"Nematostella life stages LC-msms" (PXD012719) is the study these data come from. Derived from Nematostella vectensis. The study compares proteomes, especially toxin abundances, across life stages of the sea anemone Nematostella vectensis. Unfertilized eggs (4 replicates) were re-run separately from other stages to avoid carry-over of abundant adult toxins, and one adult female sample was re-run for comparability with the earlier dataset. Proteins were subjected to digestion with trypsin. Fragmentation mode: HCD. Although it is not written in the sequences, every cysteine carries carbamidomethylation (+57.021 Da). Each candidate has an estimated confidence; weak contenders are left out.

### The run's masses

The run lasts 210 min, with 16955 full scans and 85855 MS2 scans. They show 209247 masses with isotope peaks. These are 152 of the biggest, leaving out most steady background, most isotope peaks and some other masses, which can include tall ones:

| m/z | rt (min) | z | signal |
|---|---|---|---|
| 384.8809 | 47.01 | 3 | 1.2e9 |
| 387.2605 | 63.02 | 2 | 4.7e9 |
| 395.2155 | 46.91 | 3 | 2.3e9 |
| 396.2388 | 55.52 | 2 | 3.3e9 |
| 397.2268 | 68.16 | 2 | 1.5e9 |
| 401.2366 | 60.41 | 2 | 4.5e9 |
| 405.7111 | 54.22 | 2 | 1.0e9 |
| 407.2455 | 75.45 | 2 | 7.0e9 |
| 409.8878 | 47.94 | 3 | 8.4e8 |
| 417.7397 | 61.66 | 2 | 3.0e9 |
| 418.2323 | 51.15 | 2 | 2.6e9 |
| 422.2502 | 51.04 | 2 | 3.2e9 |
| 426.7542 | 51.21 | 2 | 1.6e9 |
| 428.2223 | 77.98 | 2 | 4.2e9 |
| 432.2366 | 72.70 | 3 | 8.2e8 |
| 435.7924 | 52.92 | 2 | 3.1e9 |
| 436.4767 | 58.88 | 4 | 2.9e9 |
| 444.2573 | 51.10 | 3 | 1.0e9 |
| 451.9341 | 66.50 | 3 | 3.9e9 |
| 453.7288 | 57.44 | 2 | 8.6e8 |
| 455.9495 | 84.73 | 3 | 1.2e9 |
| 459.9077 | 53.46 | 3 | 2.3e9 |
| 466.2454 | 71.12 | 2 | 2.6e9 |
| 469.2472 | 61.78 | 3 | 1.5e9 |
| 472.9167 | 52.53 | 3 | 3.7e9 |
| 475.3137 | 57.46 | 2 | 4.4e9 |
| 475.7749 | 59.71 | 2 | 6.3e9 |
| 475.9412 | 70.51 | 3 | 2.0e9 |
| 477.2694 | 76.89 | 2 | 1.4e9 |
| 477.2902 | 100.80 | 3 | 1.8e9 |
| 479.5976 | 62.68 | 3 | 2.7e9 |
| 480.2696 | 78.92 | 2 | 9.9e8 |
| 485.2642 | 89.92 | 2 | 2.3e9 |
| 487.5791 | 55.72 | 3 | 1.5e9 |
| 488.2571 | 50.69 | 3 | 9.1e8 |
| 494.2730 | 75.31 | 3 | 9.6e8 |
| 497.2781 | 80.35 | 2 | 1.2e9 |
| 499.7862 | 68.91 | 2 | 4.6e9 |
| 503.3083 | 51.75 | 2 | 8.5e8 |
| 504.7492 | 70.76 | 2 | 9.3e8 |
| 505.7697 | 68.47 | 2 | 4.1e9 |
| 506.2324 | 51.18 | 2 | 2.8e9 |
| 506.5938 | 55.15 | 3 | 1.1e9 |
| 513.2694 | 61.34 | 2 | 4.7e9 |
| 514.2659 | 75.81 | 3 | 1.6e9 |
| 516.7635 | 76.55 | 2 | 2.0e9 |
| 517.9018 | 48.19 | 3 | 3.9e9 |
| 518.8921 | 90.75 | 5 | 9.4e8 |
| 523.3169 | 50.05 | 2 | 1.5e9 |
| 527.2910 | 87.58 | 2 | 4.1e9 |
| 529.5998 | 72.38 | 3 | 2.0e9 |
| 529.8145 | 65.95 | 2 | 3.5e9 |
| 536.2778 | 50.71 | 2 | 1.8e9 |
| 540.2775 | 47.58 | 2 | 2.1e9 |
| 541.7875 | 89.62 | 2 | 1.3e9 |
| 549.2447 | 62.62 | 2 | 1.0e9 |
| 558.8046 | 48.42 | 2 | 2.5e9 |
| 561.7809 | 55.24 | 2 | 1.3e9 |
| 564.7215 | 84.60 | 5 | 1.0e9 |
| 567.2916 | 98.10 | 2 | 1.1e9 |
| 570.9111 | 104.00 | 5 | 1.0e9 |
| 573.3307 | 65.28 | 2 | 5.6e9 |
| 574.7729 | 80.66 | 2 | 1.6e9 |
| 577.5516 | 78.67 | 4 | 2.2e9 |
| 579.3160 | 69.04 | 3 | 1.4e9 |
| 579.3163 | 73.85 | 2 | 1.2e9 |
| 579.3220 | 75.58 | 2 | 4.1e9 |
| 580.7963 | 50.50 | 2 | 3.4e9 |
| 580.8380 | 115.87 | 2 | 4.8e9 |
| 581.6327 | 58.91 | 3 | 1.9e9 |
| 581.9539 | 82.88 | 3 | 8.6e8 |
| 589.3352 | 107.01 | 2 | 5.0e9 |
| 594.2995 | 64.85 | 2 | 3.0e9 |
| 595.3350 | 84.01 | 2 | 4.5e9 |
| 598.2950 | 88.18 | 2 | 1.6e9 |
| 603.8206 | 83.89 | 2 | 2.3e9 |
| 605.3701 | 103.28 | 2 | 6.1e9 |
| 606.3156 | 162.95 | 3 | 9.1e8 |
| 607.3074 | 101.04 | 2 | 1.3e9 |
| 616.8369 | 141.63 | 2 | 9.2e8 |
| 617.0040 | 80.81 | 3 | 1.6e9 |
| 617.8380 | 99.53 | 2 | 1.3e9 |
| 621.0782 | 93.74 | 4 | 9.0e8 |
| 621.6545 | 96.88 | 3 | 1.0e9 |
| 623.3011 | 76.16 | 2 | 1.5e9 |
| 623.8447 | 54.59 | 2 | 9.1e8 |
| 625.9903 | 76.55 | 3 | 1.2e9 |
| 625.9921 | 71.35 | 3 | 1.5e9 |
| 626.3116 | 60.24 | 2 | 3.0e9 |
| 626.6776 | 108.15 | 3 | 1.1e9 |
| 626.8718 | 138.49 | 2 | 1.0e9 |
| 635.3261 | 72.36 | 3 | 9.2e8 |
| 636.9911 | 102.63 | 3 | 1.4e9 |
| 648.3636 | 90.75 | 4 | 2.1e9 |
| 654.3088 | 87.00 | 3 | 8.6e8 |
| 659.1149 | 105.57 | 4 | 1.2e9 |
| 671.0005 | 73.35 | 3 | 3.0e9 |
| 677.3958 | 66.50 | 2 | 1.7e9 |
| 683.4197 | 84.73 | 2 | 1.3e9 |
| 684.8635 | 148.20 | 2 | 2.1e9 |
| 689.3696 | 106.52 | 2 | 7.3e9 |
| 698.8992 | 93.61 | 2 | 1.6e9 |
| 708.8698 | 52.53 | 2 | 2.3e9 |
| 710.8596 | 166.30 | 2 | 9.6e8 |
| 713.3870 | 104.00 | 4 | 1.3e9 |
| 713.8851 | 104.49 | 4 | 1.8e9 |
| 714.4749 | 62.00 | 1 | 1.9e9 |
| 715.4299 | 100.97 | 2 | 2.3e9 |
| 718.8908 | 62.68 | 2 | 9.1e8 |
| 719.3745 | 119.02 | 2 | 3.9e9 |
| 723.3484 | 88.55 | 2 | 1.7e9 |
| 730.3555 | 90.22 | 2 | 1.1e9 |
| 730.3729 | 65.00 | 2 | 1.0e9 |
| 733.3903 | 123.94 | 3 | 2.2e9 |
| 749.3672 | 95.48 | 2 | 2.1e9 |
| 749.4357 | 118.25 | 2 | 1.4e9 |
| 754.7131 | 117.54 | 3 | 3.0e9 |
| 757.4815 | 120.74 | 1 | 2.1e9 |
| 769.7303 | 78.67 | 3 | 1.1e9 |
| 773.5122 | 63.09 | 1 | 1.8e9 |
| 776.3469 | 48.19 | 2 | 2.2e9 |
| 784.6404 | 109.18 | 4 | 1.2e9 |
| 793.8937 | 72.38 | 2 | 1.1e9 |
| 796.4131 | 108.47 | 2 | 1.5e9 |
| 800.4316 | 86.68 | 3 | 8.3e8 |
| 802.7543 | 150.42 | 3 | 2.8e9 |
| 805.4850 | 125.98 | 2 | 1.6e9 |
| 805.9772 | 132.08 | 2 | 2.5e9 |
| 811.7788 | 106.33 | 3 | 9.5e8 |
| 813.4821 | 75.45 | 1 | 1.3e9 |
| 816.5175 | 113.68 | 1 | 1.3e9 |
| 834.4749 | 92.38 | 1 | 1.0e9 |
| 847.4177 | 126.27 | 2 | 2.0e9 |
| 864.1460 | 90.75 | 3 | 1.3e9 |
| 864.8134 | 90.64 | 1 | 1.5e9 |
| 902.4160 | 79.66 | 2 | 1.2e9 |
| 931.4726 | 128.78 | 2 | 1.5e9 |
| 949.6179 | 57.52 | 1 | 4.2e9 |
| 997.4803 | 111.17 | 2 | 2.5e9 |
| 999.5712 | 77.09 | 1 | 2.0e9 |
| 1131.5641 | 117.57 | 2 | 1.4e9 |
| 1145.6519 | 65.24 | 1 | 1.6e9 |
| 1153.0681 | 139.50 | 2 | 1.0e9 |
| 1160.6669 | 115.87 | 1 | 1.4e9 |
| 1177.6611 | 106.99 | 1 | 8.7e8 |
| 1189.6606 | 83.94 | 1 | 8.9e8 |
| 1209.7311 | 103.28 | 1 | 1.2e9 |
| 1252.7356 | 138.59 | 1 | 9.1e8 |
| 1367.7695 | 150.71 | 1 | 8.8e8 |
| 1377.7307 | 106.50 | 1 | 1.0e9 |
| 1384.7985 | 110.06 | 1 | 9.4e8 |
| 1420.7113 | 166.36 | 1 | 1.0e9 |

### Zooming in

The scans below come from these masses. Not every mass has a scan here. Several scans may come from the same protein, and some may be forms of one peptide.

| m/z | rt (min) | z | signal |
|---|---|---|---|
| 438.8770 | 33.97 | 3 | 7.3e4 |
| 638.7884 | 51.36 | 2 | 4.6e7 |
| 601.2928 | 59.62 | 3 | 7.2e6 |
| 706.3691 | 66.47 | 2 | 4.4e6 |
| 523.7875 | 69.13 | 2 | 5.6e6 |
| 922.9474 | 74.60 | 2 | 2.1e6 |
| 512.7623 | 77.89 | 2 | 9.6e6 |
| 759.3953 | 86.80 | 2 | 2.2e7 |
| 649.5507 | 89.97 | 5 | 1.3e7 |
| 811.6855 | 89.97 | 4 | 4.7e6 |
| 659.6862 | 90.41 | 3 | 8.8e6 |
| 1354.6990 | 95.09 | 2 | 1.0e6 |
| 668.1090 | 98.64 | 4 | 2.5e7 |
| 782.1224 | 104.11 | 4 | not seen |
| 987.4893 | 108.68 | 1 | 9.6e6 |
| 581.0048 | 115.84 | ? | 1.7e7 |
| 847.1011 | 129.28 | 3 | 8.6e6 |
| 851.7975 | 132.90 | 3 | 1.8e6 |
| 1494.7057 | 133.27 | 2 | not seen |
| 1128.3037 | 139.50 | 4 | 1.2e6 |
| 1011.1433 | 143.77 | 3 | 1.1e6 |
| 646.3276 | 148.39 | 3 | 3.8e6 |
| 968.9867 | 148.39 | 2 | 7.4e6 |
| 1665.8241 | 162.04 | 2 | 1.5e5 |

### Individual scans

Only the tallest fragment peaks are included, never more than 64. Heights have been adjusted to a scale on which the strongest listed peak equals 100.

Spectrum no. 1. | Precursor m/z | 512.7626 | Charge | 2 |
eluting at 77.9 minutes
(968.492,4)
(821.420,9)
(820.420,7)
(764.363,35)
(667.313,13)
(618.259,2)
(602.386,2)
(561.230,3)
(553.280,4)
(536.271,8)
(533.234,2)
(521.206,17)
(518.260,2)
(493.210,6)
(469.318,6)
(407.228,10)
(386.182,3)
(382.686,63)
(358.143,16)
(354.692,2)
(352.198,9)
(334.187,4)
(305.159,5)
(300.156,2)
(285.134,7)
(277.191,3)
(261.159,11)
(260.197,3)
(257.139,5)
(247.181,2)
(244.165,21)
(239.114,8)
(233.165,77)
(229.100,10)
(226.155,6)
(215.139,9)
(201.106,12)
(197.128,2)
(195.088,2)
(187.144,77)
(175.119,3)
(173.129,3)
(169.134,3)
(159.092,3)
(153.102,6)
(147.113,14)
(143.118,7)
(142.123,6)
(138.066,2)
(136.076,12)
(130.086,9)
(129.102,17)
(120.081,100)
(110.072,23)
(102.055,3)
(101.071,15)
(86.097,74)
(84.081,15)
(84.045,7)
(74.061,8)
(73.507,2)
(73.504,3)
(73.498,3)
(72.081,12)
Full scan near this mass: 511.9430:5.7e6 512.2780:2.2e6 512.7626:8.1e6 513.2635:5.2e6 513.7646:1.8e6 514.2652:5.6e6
Sequence: FLPMEYPK
Confidence: 99%
Close rivals: none close
From: Propionyl-CoA carboxylase alpha chain, mitochondrial (NEMVEDRAFT_v1g171935, A7SLP5)
Interpreted peaks:
| m/z | ion |
|---|---|
| 84.045 | imm E-H2O |
| 84.081 | imm K-NH3 |
| 86.097 | imm L/I |
| 102.055 | imm E |
| 120.081 | imm F |
| 129.102 | y1-H2O |
| 130.086 | y1-NH3 |
| 136.076 | imm Y |
| 147.113 | y1 |
| 201.106 | internal-PM-CO |
| 226.155 | y2-H2O |
| 229.100 | internal-PM |
| 233.165 | a2 |
| 244.165 | y2 |
| 261.159 | b2 |
| 358.143 | internal-PME |
| 382.686 | y6++ |
| 407.228 | y3 |
| 518.260 | y4-H2O |
| 521.206 | internal-PMEY |
| 536.271 | y4 |
| 618.259 | internal-PMEYP |
| 667.313 | y5 |
| 764.363 | y6 |

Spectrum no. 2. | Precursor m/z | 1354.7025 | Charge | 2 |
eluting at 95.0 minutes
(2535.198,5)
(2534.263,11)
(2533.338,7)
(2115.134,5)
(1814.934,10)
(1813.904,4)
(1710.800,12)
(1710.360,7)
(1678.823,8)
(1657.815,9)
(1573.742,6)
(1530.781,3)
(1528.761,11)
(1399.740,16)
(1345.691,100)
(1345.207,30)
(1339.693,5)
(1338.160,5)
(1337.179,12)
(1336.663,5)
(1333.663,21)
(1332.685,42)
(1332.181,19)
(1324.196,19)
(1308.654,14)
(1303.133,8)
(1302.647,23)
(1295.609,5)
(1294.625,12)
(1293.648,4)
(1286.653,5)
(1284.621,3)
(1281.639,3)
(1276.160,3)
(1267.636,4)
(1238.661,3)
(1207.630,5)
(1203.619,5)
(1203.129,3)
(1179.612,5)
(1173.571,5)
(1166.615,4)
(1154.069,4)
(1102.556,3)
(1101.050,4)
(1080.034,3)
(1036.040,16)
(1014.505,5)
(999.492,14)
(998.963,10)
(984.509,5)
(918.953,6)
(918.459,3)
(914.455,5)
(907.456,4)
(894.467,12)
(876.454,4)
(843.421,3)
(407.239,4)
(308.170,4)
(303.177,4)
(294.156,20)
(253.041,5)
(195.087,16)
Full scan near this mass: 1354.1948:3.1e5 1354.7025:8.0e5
Sequence: GHVLTEKEREELLATSAYMFVQR isolated at M+1
Confidence: 99%
Close rivals: none close
From: Propionyl-CoA carboxylase alpha chain, mitochondrial (NEMVEDRAFT_v1g171935, A7SLP5)
Interpreted peaks:
| m/z | ion |
|---|---|
| 195.087 | b2 |
| 294.156 | b3 |
| 303.177 | y2 |
| 407.239 | b4 |
| 843.421 | y6 |
| 876.454 | b8-H2O |
| 894.467 | b8 |
| 907.456 | y15++ |
| 914.455 | y7 |
| 1014.505 | b18++ |
| 1036.040 | y17++ |
| 1080.034 | b19++ |
| 1102.556 | y9 |
| 1173.571 | y10 |
| 1179.612 | b10 |
| 1203.129 | b21++ |
| 1207.630 | y20++ |
| 1286.653 | y11 |
| 1308.654 | b11 |
| 1345.207 | precursor-H2O++ |
| 1345.691 | precursor-NH3++ |
| 1399.740 | y12 |
| 1528.761 | y13 |
| 1657.815 | y14 |
| 1813.904 | y15 |

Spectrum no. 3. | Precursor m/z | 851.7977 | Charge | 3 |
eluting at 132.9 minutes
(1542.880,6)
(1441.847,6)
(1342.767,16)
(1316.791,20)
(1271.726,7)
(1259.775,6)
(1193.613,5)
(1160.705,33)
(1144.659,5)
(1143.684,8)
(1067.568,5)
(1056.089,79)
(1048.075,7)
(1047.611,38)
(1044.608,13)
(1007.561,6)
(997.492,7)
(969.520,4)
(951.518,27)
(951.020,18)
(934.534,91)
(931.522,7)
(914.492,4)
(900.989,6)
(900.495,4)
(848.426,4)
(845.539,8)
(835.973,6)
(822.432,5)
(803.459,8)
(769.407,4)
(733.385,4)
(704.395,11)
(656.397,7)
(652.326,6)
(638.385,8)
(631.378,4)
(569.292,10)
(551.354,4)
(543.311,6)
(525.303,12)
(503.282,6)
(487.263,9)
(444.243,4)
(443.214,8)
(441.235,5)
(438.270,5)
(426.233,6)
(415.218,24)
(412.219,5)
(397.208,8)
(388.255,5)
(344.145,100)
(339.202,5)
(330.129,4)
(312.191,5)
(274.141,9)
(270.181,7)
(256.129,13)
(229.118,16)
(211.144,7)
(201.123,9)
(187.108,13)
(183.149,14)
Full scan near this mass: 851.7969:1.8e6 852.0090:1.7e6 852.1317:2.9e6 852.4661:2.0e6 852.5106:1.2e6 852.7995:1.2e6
Sequence: IDDVPITEQTVAQVLQTAKDQLK
Confidence: 99%
Close rivals: none close
From: Coatomer subunit zeta (NEMVEDRAFT_v1g242166, A7S1D0)
Interpreted peaks:
| m/z | ion |
|---|---|
| 183.149 | internal-PI-CO |
| 201.123 | a2 |
| 211.144 | internal-PI |
| 229.118 | b2 |
| 312.191 | internal-PIT |
| 330.129 | internal-DDV |
| 344.145 | b3 |
| 388.255 | y3 |
| 415.218 | a4 |
| 441.235 | internal-PITE |
| 443.214 | b4 |
| 503.282 | y4 |
| 569.292 | internal-PITEQ |
| 631.378 | y5 |
| 803.459 | y7 |
| 835.973 | y15++ |
| 900.495 | y16++ |
| 900.989 | y16++ M+1 |
| 914.492 | y8-NH3 |
| 931.522 | y8 |
| 951.020 | y17++ |
| 951.518 | y17++ M+1 |
| 1007.561 | y18++ |
| 1044.608 | y9 |
| 1056.089 | y19++ |
| 1143.684 | y10 |
| 1193.613 | b11-H2O |
| 1271.726 | y11 |
| 1342.767 | y12 |
| 1441.847 | y13 |
| 1542.880 | y14 |

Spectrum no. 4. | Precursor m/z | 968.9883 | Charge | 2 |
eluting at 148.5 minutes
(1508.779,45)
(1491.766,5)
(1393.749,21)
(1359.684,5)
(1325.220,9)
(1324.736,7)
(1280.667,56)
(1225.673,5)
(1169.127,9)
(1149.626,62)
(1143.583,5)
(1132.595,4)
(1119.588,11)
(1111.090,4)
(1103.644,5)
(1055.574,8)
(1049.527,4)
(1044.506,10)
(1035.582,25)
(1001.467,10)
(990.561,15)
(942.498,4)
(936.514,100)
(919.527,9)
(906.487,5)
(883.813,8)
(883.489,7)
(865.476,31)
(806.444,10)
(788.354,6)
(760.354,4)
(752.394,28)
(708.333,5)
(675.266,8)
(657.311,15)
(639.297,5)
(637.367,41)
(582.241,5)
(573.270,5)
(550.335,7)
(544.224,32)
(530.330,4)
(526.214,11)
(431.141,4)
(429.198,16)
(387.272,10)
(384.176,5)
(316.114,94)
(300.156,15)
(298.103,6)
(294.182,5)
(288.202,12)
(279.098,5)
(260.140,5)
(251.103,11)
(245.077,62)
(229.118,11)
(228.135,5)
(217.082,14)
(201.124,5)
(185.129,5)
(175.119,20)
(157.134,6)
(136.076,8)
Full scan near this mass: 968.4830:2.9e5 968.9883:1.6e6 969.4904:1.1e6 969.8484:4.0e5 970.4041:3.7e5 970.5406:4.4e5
Sequence: DEAIDLMNVALDSYVIR
Confidence: 99%
Close rivals: none close
From: Propionyl-CoA carboxylase alpha chain, mitochondrial (NEMVEDRAFT_v1g171935, A7SLP5)
Interpreted peaks:
| m/z | ion |
|---|---|
| 136.076 | imm Y |
| 157.134 | internal-AI-CO |
| 175.119 | y1 |
| 185.129 | internal-AI |
| 201.124 | internal-ID-CO |
| 217.082 | a2 |
| 229.118 | internal-ID |
| 245.077 | b2 |
| 251.103 | internal-SY |
| 288.202 | y2 |
| 298.103 | b3-H2O |
| 300.156 | internal-AID |
| 316.114 | b3 |
| 387.272 | y3 |
| 429.198 | b4 |
| 526.214 | b5-H2O |
| 544.224 | b5 |
| 550.335 | y4 |
| 637.367 | y5 |
| 639.297 | b6-H2O |
| 657.311 | b6 |
| 752.394 | y6 |
| 760.354 | a7 |
| 788.354 | b7 |
| 865.476 | y7 |
| 936.514 | y8 |
| 1001.467 | b9 |
| 1035.582 | y9 |
| 1132.595 | y10-NH3 |
| 1149.626 | y10 |
| 1280.667 | y11 |
| 1393.749 | y12 |
| 1508.779 | y13 |

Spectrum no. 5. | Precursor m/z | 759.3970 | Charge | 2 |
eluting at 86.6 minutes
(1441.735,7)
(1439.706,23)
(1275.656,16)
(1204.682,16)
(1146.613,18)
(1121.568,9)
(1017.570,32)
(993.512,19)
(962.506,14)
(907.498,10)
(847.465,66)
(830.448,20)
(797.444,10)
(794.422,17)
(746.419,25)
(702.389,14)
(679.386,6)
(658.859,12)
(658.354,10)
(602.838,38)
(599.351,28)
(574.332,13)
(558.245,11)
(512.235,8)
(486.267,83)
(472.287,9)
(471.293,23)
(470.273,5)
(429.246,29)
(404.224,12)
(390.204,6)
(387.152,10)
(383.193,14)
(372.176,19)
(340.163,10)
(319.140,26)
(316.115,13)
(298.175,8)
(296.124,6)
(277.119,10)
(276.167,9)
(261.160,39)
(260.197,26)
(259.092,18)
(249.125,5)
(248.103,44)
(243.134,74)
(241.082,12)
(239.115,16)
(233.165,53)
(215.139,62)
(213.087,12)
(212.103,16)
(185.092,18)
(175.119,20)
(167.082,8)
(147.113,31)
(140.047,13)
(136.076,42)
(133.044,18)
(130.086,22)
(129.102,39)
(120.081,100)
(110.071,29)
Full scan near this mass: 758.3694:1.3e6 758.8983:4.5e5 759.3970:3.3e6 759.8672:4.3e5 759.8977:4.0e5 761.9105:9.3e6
Sequence: LEEEGITFIGPNAK
Confidence: 99%
Close rivals: none close
From: Propionyl-CoA carboxylase alpha chain, mitochondrial (NEMVEDRAFT_v1g171935, A7SLP5)
Interpreted peaks:
| m/z | ion |
|---|---|
| 120.081 | imm F |
| 129.102 | y1-H2O |
| 130.086 | y1-NH3 |
| 147.113 | y1 |
| 212.103 | internal-PN |
| 215.139 | a2 |
| 233.165 | internal-FI-CO |
| 241.082 | internal-EE-H2O |
| 243.134 | b2 |
| 249.125 | internal-TF |
| 259.092 | internal-EE |
| 261.160 | internal-FI |
| 316.115 | internal-EEG |
| 340.163 | internal-GPNA |
| 372.176 | b3 |
| 429.246 | y4 |
| 486.267 | y5 |
| 558.245 | b5 |
| 599.351 | y6 |
| 746.419 | y7 |
| 830.448 | y8-NH3 |
| 847.465 | y8 |
| 1017.570 | y10 |
| 1146.613 | y11 |
| 1275.656 | y12 |

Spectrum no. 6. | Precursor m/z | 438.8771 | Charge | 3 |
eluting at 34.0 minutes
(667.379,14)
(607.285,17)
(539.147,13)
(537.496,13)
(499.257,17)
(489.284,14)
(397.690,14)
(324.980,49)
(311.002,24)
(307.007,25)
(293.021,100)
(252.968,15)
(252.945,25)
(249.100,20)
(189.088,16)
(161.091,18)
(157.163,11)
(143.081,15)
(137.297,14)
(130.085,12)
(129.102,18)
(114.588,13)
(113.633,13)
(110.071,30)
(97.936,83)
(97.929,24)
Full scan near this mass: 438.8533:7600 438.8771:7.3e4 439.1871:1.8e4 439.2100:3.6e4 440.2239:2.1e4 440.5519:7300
Sequence: TSEHFSHNTVR
Confidence: 65%
Close rivals: none close
From: Serine/threonine-protein phosphatase (NEMVEDRAFT_v1g245588, A7SJ38), if the peptide is right
Interpreted peaks:
| m/z | ion |
|---|---|
| 110.071 | imm H |
| 161.091 | a2 |
| 189.088 | b2 |
| 489.284 | y4 |
| 499.257 | y8++ |
| 607.285 | y10++ |

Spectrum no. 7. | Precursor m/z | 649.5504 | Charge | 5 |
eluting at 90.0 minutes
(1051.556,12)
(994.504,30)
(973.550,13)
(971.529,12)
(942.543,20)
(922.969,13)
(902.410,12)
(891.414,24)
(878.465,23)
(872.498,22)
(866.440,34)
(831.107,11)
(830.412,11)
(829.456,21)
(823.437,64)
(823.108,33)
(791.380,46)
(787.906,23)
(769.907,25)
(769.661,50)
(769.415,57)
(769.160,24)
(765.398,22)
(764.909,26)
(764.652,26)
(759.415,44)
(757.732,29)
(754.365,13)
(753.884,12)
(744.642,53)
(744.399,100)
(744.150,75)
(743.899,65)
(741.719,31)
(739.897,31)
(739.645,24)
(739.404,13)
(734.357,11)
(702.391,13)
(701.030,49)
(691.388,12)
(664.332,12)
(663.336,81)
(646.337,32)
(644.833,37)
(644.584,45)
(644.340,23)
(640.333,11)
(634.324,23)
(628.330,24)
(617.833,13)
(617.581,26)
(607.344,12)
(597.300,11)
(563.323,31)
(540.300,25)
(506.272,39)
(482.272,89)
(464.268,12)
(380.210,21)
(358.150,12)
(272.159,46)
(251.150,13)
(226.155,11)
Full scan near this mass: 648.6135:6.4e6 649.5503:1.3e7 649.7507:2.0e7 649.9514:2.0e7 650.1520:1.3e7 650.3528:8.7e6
Sequence: GLTPTGHLPVGLLSGGKQEVQAALQGHDPTHK
Confidence: 90%
Close rivals: none close
From: Serine/threonine-protein phosphatase (NEMVEDRAFT_v1g245588, A7SJ38)
Interpreted peaks:
| m/z | ion |
|---|---|
| 272.159 | b3 |
| 380.210 | b8-H2O++ |
| 464.268 | y4-H2O |
| 482.272 | y4 |
| 506.272 | internal-PTGHL |
| 563.323 | b12-H2O++ |
| 597.300 | y5 |
| 634.324 | y18+++ |
| 646.337 | b7-H2O |
| 663.336 | y19+++ |
| 664.332 | b7 |
| 701.030 | y20+++ |
| 734.357 | y6 |
| 757.732 | y22+++ |
| 759.415 | b8-H2O |
| 791.380 | y7 |
| 823.108 | y24+++ |
| 823.437 | y24+++ M+1 |
| 902.410 | y8-NH3 |
| 971.529 | b20++ |
| 973.550 | b10 |
| 994.504 | y19++ |

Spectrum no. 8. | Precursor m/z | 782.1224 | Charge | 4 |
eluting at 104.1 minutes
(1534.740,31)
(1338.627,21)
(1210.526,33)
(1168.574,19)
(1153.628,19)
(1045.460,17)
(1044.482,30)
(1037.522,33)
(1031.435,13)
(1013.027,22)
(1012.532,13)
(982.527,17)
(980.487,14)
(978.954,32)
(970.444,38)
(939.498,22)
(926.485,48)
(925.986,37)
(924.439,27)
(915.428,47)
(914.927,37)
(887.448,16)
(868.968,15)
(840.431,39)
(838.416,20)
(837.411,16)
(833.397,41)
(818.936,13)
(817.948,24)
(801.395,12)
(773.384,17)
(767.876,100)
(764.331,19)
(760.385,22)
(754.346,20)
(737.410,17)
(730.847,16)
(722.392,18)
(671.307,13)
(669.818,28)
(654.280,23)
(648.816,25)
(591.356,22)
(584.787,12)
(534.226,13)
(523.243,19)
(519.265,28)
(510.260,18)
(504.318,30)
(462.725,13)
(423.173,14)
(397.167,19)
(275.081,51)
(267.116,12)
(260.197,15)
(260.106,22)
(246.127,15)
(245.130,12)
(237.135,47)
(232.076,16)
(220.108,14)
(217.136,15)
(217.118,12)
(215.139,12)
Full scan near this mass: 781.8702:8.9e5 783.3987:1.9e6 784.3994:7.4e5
Sequence: VHTKAEEELMQYMPVKDEEDMSPFLK isolated at M+1
Confidence: 99%
Close rivals: none close
From: Propionyl-CoA carboxylase alpha chain, mitochondrial (NEMVEDRAFT_v1g171935, A7SLP5)
Interpreted peaks:
| m/z | ion |
|---|---|
| 217.136 | internal-LM-CO |
| 237.135 | b2 |
| 245.130 | internal-LM |
| 260.106 | internal-MQ |
| 260.197 | y2 |
| 462.725 | b8++ |
| 504.318 | y4 |
| 510.260 | b9-H2O++ |
| 519.265 | b9++ |
| 584.787 | b10++ |
| 591.356 | y5 |
| 648.816 | b11++ |
| 669.818 | y11++ |
| 722.392 | y6 |
| 767.876 | y13++ |
| 833.397 | y14++ |
| 837.411 | y7 |
| 838.416 | y7 M+1 |
| 914.927 | y15++ |
| 915.428 | y15++ M+1 |
| 924.439 | b8 |
| 970.444 | y16-NH3++ |
| 978.954 | y16++ |
| 1037.522 | b9 |
| 1044.482 | y17++ |
| 1168.574 | b10 |
| 1210.526 | y10 |
| 1338.627 | y11 |
| 1534.740 | y13 |

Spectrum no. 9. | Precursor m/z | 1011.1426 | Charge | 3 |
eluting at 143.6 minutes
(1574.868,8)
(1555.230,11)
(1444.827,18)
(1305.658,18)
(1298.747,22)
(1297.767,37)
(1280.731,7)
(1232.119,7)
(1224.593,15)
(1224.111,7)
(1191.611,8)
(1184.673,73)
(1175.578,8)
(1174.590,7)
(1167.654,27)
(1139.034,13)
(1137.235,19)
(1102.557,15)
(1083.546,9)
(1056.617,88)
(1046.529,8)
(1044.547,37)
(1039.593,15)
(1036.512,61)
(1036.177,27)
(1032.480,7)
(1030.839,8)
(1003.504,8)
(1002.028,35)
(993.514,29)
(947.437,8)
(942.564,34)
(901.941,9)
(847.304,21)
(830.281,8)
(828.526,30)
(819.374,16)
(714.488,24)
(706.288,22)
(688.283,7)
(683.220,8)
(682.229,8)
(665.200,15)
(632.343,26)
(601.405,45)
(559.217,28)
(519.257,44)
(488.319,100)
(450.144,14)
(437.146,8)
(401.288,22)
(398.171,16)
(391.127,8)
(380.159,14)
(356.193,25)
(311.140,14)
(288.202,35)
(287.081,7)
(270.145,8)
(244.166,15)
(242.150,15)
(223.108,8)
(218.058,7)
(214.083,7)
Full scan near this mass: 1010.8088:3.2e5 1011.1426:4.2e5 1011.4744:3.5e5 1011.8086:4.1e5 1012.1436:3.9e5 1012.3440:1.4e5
Sequence: GCSYFYSYPATCEFLQNNNLLSIIR isolated at M+1
Confidence: 99%
Close rivals: none close
From: Serine/threonine-protein phosphatase (NEMVEDRAFT_v1g245588, A7SJ38)
Interpreted peaks:
| m/z | ion |
|---|---|
| 218.058 | b2 |
| 242.150 | internal-LQ |
| 270.145 | internal-PAT |
| 287.081 | b3-H2O |
| 288.202 | y2 |
| 311.140 | internal-YF |
| 356.193 | internal-LQN |
| 380.159 | internal-SYF-H2O |
| 391.127 | internal-TCE |
| 398.171 | internal-SYF |
| 401.288 | y3 |
| 437.146 | internal-CEF |
| 450.144 | b4-H2O |
| 488.319 | y4 |
| 559.217 | internal-PATCE |
| 601.405 | y5 |
| 706.288 | internal-PATCEF |
| 714.488 | y6 |
| 828.526 | y7 |
| 847.304 | b7-H2O |
| 942.564 | y8 |
| 993.514 | y17-NH3++ |
| 1002.028 | y17++ |
| 1039.593 | y9-NH3 |
| 1056.617 | y9 |
| 1083.546 | y18++ |
| 1167.654 | y10-NH3 |
| 1184.673 | y10 |
| 1280.731 | y11-NH3 |
| 1297.767 | y11 |
| 1444.827 | y12 |

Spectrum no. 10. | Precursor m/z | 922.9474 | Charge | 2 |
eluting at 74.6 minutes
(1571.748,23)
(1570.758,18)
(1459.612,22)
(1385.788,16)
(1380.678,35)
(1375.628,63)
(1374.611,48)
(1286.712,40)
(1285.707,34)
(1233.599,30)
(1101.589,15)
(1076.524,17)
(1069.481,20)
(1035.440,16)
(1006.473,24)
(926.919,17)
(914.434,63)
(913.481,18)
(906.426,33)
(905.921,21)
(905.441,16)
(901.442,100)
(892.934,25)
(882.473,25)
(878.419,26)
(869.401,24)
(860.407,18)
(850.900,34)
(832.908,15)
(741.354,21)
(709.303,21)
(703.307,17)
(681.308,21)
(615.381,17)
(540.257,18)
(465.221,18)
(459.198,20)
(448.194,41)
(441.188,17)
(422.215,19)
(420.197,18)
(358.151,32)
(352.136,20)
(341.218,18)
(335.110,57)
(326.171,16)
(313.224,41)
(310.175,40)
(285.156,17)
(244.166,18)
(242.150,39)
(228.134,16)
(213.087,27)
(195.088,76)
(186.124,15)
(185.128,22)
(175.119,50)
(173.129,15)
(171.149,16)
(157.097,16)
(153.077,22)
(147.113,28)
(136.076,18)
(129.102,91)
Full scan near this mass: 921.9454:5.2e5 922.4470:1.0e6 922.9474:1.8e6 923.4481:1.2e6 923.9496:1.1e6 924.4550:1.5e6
Sequence: [Carbamyl]-HGNLFNIQHCGTIYK
Confidence: 60%
Close rivals: none close
From: Propionyl-CoA carboxylase alpha chain, mitochondrial (NEMVEDRAFT_v1g171935, A7SLP5), if the peptide is right
Interpreted peaks:
| m/z | ion |
|---|---|
| 129.102 | y1-H2O |
| 136.076 | imm Y |
| 147.113 | y1 |
| 153.077 | a1 |
| 285.156 | internal-GNL |
| 310.175 | y2 |
| 335.110 | b3-NH3 |
| 352.136 | b3 |
| 448.194 | b4-NH3 |
| 465.221 | b4 |
| 703.307 | b12-NH3++ |
| 709.303 | b6-NH3 |
| 741.354 | y6 |
| 832.908 | y14++ |
| 860.407 | y7-H2O |
| 878.419 | y7 |
| 914.434 | precursor-NH3++ |
| 1006.473 | y8 |
| 1233.599 | y10 |
| 1380.678 | y11 |

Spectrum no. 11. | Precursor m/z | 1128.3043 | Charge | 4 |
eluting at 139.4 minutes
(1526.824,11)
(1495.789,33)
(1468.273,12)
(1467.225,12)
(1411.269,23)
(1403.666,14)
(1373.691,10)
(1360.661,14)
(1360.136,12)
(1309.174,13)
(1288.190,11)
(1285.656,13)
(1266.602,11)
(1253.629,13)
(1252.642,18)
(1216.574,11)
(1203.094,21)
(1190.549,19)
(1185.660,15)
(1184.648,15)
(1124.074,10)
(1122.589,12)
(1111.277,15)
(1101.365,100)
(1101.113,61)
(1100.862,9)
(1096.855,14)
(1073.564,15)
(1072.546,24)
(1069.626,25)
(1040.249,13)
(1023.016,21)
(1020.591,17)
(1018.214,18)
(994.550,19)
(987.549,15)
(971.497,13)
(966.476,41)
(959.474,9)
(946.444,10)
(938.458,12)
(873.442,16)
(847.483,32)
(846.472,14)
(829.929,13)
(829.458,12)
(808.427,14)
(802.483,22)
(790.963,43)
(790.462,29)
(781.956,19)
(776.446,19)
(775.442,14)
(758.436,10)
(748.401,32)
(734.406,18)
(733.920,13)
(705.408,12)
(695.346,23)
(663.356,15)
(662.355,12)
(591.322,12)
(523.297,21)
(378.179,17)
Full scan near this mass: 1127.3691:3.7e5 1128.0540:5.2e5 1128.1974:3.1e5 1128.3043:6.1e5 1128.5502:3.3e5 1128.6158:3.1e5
Sequence: NQSTSVDKVTAEQTSWELVCSLLGESYPINVTYIGDGKYR isolated at M+2
Confidence: 90%
Close rivals: none close
From: Propionyl-CoA carboxylase alpha chain, mitochondrial (NEMVEDRAFT_v1g171935, A7SLP5)
Interpreted peaks:
| m/z | ion |
|---|---|
| 523.297 | y4 |
| 695.346 | y6 |
| 748.401 | y13++ |
| 808.427 | y7 |
| 829.929 | y14++ |
| 873.442 | y15++ |
| 946.444 | b17++ |
| 959.474 | b9 |
| 966.476 | y17++ |
| 971.497 | y8 |
| 1023.016 | y18++ |
| 1072.546 | y9 |
| 1203.094 | y21++ |
| 1252.642 | y22++ |
| 1285.656 | y11 |
| 1309.174 | y23++ |
| 1373.691 | y24++ |
| 1495.789 | y13 |

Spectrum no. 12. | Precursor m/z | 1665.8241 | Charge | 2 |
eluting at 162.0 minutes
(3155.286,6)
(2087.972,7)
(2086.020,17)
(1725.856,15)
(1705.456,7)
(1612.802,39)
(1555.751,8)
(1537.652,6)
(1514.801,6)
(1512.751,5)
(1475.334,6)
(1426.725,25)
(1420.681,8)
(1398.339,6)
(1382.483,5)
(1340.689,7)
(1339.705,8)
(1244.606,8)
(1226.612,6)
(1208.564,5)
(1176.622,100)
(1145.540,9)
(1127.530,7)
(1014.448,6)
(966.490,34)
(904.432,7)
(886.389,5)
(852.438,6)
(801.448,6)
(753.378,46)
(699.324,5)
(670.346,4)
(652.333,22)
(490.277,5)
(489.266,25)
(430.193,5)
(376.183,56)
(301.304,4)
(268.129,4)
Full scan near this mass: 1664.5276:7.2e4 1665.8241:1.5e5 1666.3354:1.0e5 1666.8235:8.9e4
Sequence: VTAEQTSWELVCSLLGESYPINVTYIGDGK isolated at M+1
Confidence: 90%
Close rivals: none close
From: Propionyl-CoA carboxylase alpha chain, mitochondrial (NEMVEDRAFT_v1g171935, A7SLP5)
Interpreted peaks:
| m/z | ion |
|---|---|
| 376.183 | y4 |
| 430.193 | internal-TAEQ |
| 489.266 | y5 |
| 652.333 | y6 |
| 699.324 | b7-H2O |
| 753.378 | y7 |
| 852.438 | y8 |
| 886.389 | b8-NH3 |
| 966.490 | y9 |
| 1014.448 | b9-H2O |
| 1127.530 | b10-H2O |
| 1145.540 | b10 |
| 1176.622 | y11 |
| 1226.612 | b11-H2O |
| 1244.606 | b11 |
| 1339.705 | y12 |
| 1426.725 | y13 |
| 1555.751 | y14 |
| 1612.802 | y15 |
| 1725.856 | y16 |
| 2086.020 | y19 |

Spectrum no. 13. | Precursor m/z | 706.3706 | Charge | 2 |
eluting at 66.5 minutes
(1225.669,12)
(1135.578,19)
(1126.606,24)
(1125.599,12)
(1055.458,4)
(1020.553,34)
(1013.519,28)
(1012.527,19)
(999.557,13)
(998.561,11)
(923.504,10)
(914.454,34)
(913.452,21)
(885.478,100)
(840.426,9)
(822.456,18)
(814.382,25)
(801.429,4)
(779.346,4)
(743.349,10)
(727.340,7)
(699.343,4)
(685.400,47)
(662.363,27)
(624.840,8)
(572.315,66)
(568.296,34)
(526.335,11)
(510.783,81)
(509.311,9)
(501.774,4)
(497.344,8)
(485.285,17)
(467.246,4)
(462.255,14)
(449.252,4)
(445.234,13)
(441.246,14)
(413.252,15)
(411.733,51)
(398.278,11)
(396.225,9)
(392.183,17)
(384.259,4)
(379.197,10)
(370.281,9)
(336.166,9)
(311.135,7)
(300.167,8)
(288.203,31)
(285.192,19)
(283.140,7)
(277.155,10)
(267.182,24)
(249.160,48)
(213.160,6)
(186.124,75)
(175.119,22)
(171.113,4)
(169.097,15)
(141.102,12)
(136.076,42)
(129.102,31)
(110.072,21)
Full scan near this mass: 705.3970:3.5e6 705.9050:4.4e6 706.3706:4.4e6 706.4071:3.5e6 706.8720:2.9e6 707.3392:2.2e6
Sequence: YIDPTHISPNVR
Confidence: 99%
Close rivals: none close
From: Propionyl-CoA carboxylase alpha chain, mitochondrial (NEMVEDRAFT_v1g171935, A7SLP5)
Interpreted peaks:
| m/z | ion |
|---|---|
| 110.072 | imm H |
| 136.076 | imm Y |
| 175.119 | y1 |
| 249.160 | a2 |
| 277.155 | b2 |
| 336.166 | internal-PTH |
| 392.183 | b3 |
| 411.733 | y7++ |
| 449.252 | internal-PTHI |
| 462.255 | y8++ |
| 485.285 | y4 |
| 501.774 | y9-H2O++ |
| 510.783 | y9++ |
| 568.296 | y10++ |
| 572.315 | y5 |
| 624.840 | y11++ |
| 685.400 | y6 |
| 699.343 | a6 |
| 727.340 | b6 |
| 822.456 | y7 |
| 840.426 | b7 |
| 923.504 | y8 |
| 1020.553 | y9 |
| 1135.578 | y10 |

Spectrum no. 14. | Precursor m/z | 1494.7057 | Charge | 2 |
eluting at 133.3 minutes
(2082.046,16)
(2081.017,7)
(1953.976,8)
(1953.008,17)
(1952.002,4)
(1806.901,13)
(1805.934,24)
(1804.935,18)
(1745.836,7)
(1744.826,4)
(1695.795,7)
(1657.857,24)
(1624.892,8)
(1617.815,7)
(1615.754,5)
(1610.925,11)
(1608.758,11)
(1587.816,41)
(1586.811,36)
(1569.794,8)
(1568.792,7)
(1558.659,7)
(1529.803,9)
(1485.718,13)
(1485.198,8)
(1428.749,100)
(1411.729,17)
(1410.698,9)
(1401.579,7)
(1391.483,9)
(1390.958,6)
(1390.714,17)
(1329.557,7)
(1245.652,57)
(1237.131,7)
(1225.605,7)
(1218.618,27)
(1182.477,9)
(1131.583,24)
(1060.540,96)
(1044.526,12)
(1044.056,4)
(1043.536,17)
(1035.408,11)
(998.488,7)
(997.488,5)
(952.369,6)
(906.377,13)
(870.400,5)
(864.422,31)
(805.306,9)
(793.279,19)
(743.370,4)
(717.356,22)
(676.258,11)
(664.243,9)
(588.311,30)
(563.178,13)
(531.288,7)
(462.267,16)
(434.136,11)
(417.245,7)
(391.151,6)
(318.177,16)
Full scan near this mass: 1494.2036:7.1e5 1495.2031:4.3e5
Sequence: MVCSGEEIEFFAGTPLSAPVFEGNVNGK isolated at M+2
Confidence: 99%
Close rivals: none close
From: Propionyl-CoA carboxylase alpha chain, mitochondrial (NEMVEDRAFT_v1g171935, A7SLP5)
Interpreted peaks:
| m/z | ion |
|---|---|
| 318.177 | y3 |
| 391.151 | b3 |
| 417.245 | y4 |
| 434.136 | internal-CSGE |
| 531.288 | y5 |
| 588.311 | y6 |
| 664.243 | b6 |
| 717.356 | y7 |
| 793.279 | b7 |
| 864.422 | y8 |
| 906.377 | b8 |
| 1035.408 | b9 |
| 1043.536 | y10-NH3 |
| 1060.540 | y10 |
| 1131.583 | y11 |
| 1182.477 | b10 |
| 1218.618 | y12 |
| 1329.557 | b11 |
| 1411.729 | y14-NH3 |
| 1428.749 | y14 |
| 1485.198 | precursor-NH3++ |
| 1529.803 | y15 |
| 1558.659 | b14 |
| 1568.792 | y16-H2O |
| 1569.794 | y16-NH3 |
| 1586.811 | y16 |
| 1587.816 | y16 M+1 |
| 1657.857 | y17 |
| 1804.935 | y18 |
| 1805.934 | y18 M+1 |
| 1952.002 | y19 |
| 1953.008 | y19 M+1 |
| 2081.017 | y20 |

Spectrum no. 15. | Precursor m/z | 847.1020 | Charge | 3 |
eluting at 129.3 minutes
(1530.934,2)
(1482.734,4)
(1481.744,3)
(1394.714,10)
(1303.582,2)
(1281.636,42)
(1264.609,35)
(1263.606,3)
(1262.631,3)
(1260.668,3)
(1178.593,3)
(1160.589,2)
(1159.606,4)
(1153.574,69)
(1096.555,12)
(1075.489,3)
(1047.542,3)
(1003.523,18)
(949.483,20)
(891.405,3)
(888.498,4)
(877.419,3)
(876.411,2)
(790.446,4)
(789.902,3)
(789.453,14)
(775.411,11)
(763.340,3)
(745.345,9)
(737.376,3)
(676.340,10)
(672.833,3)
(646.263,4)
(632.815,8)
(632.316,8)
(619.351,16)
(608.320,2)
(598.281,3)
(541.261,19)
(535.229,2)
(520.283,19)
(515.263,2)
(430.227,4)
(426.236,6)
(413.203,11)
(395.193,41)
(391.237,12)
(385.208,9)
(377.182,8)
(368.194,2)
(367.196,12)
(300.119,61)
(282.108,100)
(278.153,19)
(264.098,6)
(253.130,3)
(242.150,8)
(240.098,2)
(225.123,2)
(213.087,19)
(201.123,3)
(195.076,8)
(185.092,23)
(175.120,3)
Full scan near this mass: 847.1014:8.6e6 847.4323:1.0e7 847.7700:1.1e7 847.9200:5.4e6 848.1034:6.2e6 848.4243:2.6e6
Sequence: LQVEHPITEMTTGVDIVEQMIR
Confidence: 90%
Close rivals: none close
From: Propionyl-CoA carboxylase alpha chain, mitochondrial (NEMVEDRAFT_v1g171935, A7SLP5)
Interpreted peaks:
| m/z | ion |
|---|---|
| 175.120 | y1 |
| 225.123 | b2-NH3 |
| 242.150 | b2 |
| 515.263 | b9-H2O++ |
| 672.833 | y12-NH3++ |
| 676.340 | y5 |
| 775.411 | y6 |
| 888.498 | y7 |
| 1003.523 | y8 |
| 1047.542 | b9 |
| 1159.606 | y10 |
| 1160.589 | b10-H2O |
| 1178.593 | b10 |
| 1260.668 | y11 |
| 1262.631 | b11-NH3 |
Likely also present: DPSIQGFCGIVEIMK (2+), giving b2 213.087, y2 278.153, b3 300.119, y3 391.237, b4 413.203, y4 520.283, b5 541.261, b6 598.281, y5 619.351, y7 789.453, y8 949.483, b10 1075.489, y9 1096.555, y10 1153.574, y11 1281.636, y12 1394.714, y13 1481.744

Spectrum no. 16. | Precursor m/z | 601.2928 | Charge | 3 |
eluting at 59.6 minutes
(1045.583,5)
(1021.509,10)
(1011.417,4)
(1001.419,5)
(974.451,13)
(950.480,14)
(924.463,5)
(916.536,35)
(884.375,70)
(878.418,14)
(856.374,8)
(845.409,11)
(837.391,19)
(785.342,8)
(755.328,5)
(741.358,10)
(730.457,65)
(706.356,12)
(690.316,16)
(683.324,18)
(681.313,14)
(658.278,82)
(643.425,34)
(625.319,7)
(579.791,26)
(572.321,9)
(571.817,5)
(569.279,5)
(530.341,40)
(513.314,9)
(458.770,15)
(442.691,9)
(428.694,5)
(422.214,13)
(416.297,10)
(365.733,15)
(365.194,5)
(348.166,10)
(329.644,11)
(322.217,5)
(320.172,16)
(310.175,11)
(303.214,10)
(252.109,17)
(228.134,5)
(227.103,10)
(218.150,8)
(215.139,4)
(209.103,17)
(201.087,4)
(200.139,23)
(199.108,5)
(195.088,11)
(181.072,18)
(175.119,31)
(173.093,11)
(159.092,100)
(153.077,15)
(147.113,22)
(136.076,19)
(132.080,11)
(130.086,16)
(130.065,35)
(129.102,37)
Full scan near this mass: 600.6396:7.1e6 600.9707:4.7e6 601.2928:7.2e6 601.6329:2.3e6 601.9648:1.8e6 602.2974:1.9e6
Sequence: HGNLFNIQHCGTIYK
Confidence: 90%
Close rivals: none close
From: Propionyl-CoA carboxylase alpha chain, mitochondrial (NEMVEDRAFT_v1g171935, A7SLP5)
Interpreted peaks:
| m/z | ion |
|---|---|
| 129.102 | y1-H2O |
| 130.086 | y1-NH3 |
| 136.076 | imm Y |
| 147.113 | y1 |
| 195.088 | b2 |
| 310.175 | y2 |
| 422.214 | b4 |
| 569.279 | b5 |
| 681.313 | b12-H2O++ |
| 683.324 | b6 |
| 690.316 | b12++ |
| 741.358 | y6 |
| 878.418 | y7 |
| 924.463 | b8 |

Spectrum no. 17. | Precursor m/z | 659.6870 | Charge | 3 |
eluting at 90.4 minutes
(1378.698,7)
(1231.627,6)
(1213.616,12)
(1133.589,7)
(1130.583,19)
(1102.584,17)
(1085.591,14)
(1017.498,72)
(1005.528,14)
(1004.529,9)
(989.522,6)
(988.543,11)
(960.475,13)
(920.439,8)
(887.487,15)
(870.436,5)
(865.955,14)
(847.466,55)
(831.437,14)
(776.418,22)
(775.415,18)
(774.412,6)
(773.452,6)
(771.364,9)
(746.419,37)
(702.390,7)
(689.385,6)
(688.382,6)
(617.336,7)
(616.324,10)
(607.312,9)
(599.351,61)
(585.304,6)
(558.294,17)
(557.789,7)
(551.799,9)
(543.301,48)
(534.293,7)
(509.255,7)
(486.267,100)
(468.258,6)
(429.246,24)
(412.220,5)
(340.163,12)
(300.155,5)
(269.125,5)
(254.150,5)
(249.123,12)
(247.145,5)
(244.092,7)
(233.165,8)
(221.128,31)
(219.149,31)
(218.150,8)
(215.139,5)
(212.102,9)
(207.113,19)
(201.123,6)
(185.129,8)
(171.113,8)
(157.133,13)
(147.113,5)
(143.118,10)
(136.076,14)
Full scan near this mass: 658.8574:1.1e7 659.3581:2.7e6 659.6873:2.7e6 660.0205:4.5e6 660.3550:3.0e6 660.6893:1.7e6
Relative to scan 5, the neutral mass is about 459.26 Da heavier. The peaks in common include that scan's y1, y4, y5, y6, y7 and y8. Shifted by that mass: scan 5's b2 to 702.390 (b6 here), b3 to 831.437 (b7 here), b5 to 1017.498 (b9 here).
Sequence: FVGRLEEEGITFIGPNAK
Confidence: 99%
Close rivals: none close
From: Propionyl-CoA carboxylase alpha chain, mitochondrial (NEMVEDRAFT_v1g171935, A7SLP5)
Interpreted peaks:
| m/z | ion |
|---|---|
| 143.118 | internal-GI-CO |
| 147.113 | y1 |
| 171.113 | internal-GI |
| 201.123 | y2-NH3 |
| 212.102 | internal-PN |
| 215.139 | internal-IT |
| 218.150 | y2 |
| 219.149 | a2 |
| 221.128 | internal-TF-CO |
| 247.145 | b2 |
| 249.123 | internal-TF |
| 269.125 | internal-GPN |
| 300.155 | internal-EGI |
| 340.163 | internal-GPNA |
| 412.220 | y4-NH3 |
| 429.246 | y4 |
| 486.267 | y5 |
| 509.255 | b9++ |
| 599.351 | y6 |
| 607.312 | b11-H2O++ |
| 616.324 | b11++ |
| 702.390 | b6 |
| 746.419 | y7 |
| 831.437 | b7 |
| 847.466 | y8 |
| 865.955 | y16++ |
| 960.475 | b8 |
| 1017.498 | b9 |
| 1102.584 | a10 |
| 1130.583 | b10 |
| 1213.616 | b11-H2O |
| 1231.627 | b11 |
| 1378.698 | b12 |

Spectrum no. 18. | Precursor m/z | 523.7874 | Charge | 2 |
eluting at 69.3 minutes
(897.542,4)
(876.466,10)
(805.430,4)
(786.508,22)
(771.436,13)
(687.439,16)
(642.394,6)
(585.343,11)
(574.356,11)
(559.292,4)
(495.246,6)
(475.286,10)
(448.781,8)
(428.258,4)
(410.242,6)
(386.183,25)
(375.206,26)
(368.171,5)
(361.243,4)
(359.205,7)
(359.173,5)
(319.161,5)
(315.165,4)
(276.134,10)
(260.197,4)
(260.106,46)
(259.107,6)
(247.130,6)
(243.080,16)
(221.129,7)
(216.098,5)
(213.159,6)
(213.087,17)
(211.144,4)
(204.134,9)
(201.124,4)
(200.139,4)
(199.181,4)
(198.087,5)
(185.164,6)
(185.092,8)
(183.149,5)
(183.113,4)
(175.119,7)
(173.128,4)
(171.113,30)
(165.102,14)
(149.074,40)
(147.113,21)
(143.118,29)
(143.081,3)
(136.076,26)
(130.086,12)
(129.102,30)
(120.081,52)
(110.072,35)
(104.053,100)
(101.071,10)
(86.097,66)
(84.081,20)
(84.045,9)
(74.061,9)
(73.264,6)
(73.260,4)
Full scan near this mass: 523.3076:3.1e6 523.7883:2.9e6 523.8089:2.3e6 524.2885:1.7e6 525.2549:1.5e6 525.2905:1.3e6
Sequence: VAAGYPLPMK
Confidence: 99%
Close rivals: none close
From: Propionyl-CoA carboxylase alpha chain, mitochondrial (NEMVEDRAFT_v1g171935, A7SLP5)
Interpreted peaks:
| m/z | ion |
|---|---|
| 84.081 | imm K-NH3 |
| 86.097 | imm L/I |
| 104.053 | imm M |
| 129.102 | y1-H2O |
| 130.086 | y1-NH3 |
| 136.076 | imm Y |
| 143.118 | a2 |
| 147.113 | y1 |
| 171.113 | b2 |
| 375.206 | y3 |
| 559.292 | b6 |
| 585.343 | y5 |
| 805.430 | y7 |
| 876.466 | y8 |

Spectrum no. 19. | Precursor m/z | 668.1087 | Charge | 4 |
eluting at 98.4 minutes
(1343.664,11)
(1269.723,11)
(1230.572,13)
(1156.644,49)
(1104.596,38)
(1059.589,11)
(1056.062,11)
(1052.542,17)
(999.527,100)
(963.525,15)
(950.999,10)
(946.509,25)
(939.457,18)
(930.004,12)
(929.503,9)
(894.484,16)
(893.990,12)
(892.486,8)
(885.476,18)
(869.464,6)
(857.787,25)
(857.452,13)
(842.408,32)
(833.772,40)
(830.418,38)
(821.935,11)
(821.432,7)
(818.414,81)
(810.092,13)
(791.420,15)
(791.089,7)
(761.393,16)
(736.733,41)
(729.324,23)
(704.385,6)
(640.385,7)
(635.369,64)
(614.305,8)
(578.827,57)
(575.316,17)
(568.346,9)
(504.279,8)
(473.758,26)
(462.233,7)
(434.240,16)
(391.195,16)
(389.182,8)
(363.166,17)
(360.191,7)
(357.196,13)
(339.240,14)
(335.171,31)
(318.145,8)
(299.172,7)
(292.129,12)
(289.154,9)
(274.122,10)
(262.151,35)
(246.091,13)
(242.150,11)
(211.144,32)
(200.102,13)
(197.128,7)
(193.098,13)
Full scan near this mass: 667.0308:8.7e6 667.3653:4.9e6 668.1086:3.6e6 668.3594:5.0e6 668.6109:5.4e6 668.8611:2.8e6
Sequence: VAAGYPLPMKQEDIPLKGWAIESR
Confidence: 99%
Close rivals: none close
From: Propionyl-CoA carboxylase alpha chain, mitochondrial (NEMVEDRAFT_v1g171935, A7SLP5)
Interpreted peaks:
| m/z | ion |
|---|---|
| 200.102 | internal-AAG |
| 211.144 | internal-PL |
| 242.150 | b3 |
| 262.151 | y2 |
| 292.129 | internal-AGY |
| 299.172 | b4 |
| 318.145 | internal-GYP |
| 339.240 | internal-PLK |
| 357.196 | internal-PMK |
| 363.166 | internal-AAGY |
| 389.182 | internal-AGYP |
| 391.195 | y3 |
| 434.240 | a5 |
| 462.233 | b5 |
| 473.758 | y8++ |
| 504.279 | y4 |
| 575.316 | y5 |
| 578.827 | y10++ |
| 635.369 | y11++ |
| 704.385 | y18+++ |
| 729.324 | internal-PMKQED |
| 736.733 | y19+++ |
| 761.393 | y6 |
| 791.089 | y20+++ |
| 791.420 | y20+++ M+1 |
| 810.092 | y21+++ |
| 818.414 | y7 |
| 821.432 | y14++ |
| 821.935 | y14++ M+1 |
| 833.772 | y22+++ |
| 857.452 | y23+++ |
| 857.787 | y23+++ M+1 |
| 885.476 | y15++ |
| 946.509 | y8 |
| 950.999 | y16++ |
| 999.527 | y17++ |
| 1056.062 | y18++ |
| 1059.589 | y9 |
| 1104.596 | y19++ |
| 1156.644 | y10 |
| 1269.723 | y11 |

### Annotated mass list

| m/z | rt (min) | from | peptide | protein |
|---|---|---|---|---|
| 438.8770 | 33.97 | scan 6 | TSEHFSHNTVR (uncertain) | Serine/threonine-protein phosphatase (A7SJ38), if the peptide is right |
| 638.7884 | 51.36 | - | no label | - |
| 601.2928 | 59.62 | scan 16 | HGNLFNIQHCGTIYK | Propionyl-CoA carboxylase alpha chain, mitochondrial (A7SLP5) |
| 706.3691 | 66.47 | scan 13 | YIDPTHISPNVR | Propionyl-CoA carboxylase alpha chain, mitochondrial (A7SLP5) |
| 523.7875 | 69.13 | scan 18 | VAAGYPLPMK | Propionyl-CoA carboxylase alpha chain, mitochondrial (A7SLP5) |
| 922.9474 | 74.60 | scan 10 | [Carbamyl]-HGNLFNIQHCGTIYK (uncertain) | Propionyl-CoA carboxylase alpha chain, mitochondrial (A7SLP5), if the peptide is right |
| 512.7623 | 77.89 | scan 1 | FLPMEYPK | Propionyl-CoA carboxylase alpha chain, mitochondrial (A7SLP5) |
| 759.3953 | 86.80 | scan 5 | LEEEGITFIGPNAK | Propionyl-CoA carboxylase alpha chain, mitochondrial (A7SLP5) |
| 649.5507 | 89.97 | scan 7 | GLTPTGHLPVGLLSGGKQEVQAALQGHDPTHK | Serine/threonine-protein phosphatase (A7SJ38) |
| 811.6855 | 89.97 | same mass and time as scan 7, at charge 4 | GLTPTGHLPVGLLSGGKQEVQAALQGHDPTHK | Serine/threonine-protein phosphatase (A7SJ38) |
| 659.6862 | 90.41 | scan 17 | FVGRLEEEGITFIGPNAK | Propionyl-CoA carboxylase alpha chain, mitochondrial (A7SLP5) |
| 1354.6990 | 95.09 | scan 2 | GHVLTEKEREELLATSAYMFVQR isolated at M+1 | Propionyl-CoA carboxylase alpha chain, mitochondrial (A7SLP5) |
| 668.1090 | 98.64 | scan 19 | VAAGYPLPMKQEDIPLKGWAIESR | Propionyl-CoA carboxylase alpha chain, mitochondrial (A7SLP5) |
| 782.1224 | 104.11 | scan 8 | VHTKAEEELMQYMPVKDEEDMSPFLK isolated at M+1 | Propionyl-CoA carboxylase alpha chain, mitochondrial (A7SLP5) |
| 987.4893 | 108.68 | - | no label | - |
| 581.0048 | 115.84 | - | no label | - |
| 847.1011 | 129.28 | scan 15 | LQVEHPITEMTTGVDIVEQMIR | Propionyl-CoA carboxylase alpha chain, mitochondrial (A7SLP5) |
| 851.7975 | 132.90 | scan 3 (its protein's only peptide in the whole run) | IDDVPITEQTVAQVLQTAKDQLK | Coatomer subunit zeta (A7S1D0) (rests on one peptide) |
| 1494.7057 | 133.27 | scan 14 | MVCSGEEIEFFAGTPLSAPVFEGNVNGK isolated at M+2 | Propionyl-CoA carboxylase alpha chain, mitochondrial (A7SLP5) |
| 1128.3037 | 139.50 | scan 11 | NQSTSVDKVTAEQTSWELVCSLLGESYPINVTYIGDGKYR isolated at M+2 | Propionyl-CoA carboxylase alpha chain, mitochondrial (A7SLP5) |
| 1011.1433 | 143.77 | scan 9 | GCSYFYSYPATCEFLQNNNLLSIIR isolated at M+1 | Serine/threonine-protein phosphatase (A7SJ38) |
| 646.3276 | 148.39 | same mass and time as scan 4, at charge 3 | DEAIDLMNVALDSYVIR | Propionyl-CoA carboxylase alpha chain, mitochondrial (A7SLP5) |
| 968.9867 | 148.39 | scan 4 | DEAIDLMNVALDSYVIR | Propionyl-CoA carboxylase alpha chain, mitochondrial (A7SLP5) |
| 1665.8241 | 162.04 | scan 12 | VTAEQTSWELVCSLLGESYPINVTYIGDGK isolated at M+1 | Propionyl-CoA carboxylase alpha chain, mitochondrial (A7SLP5) |

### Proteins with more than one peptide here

- Scans 1, 2, 4, 5, 8, 11, 12, 13, 14, 15, 16, 17, 18 and 19: 14 peptides of Propionyl-CoA carboxylase alpha chain, mitochondrial (NEMVEDRAFT_v1g171935, A7SLP5). These scans cover residues 138-155, 329-374, 395-406, 436-452, 479-486, 490-512, 521-588, 598-612 and 615-640 of its 710 residues. Scan 10 may belong here too.
- Scans 7 and 9: 2 peptides of Serine/threonine-protein phosphatase (NEMVEDRAFT_v1g245588, A7SJ38). These scans cover residues 233-257 and 403-434 of its 461 residues. Scan 6 may belong here too.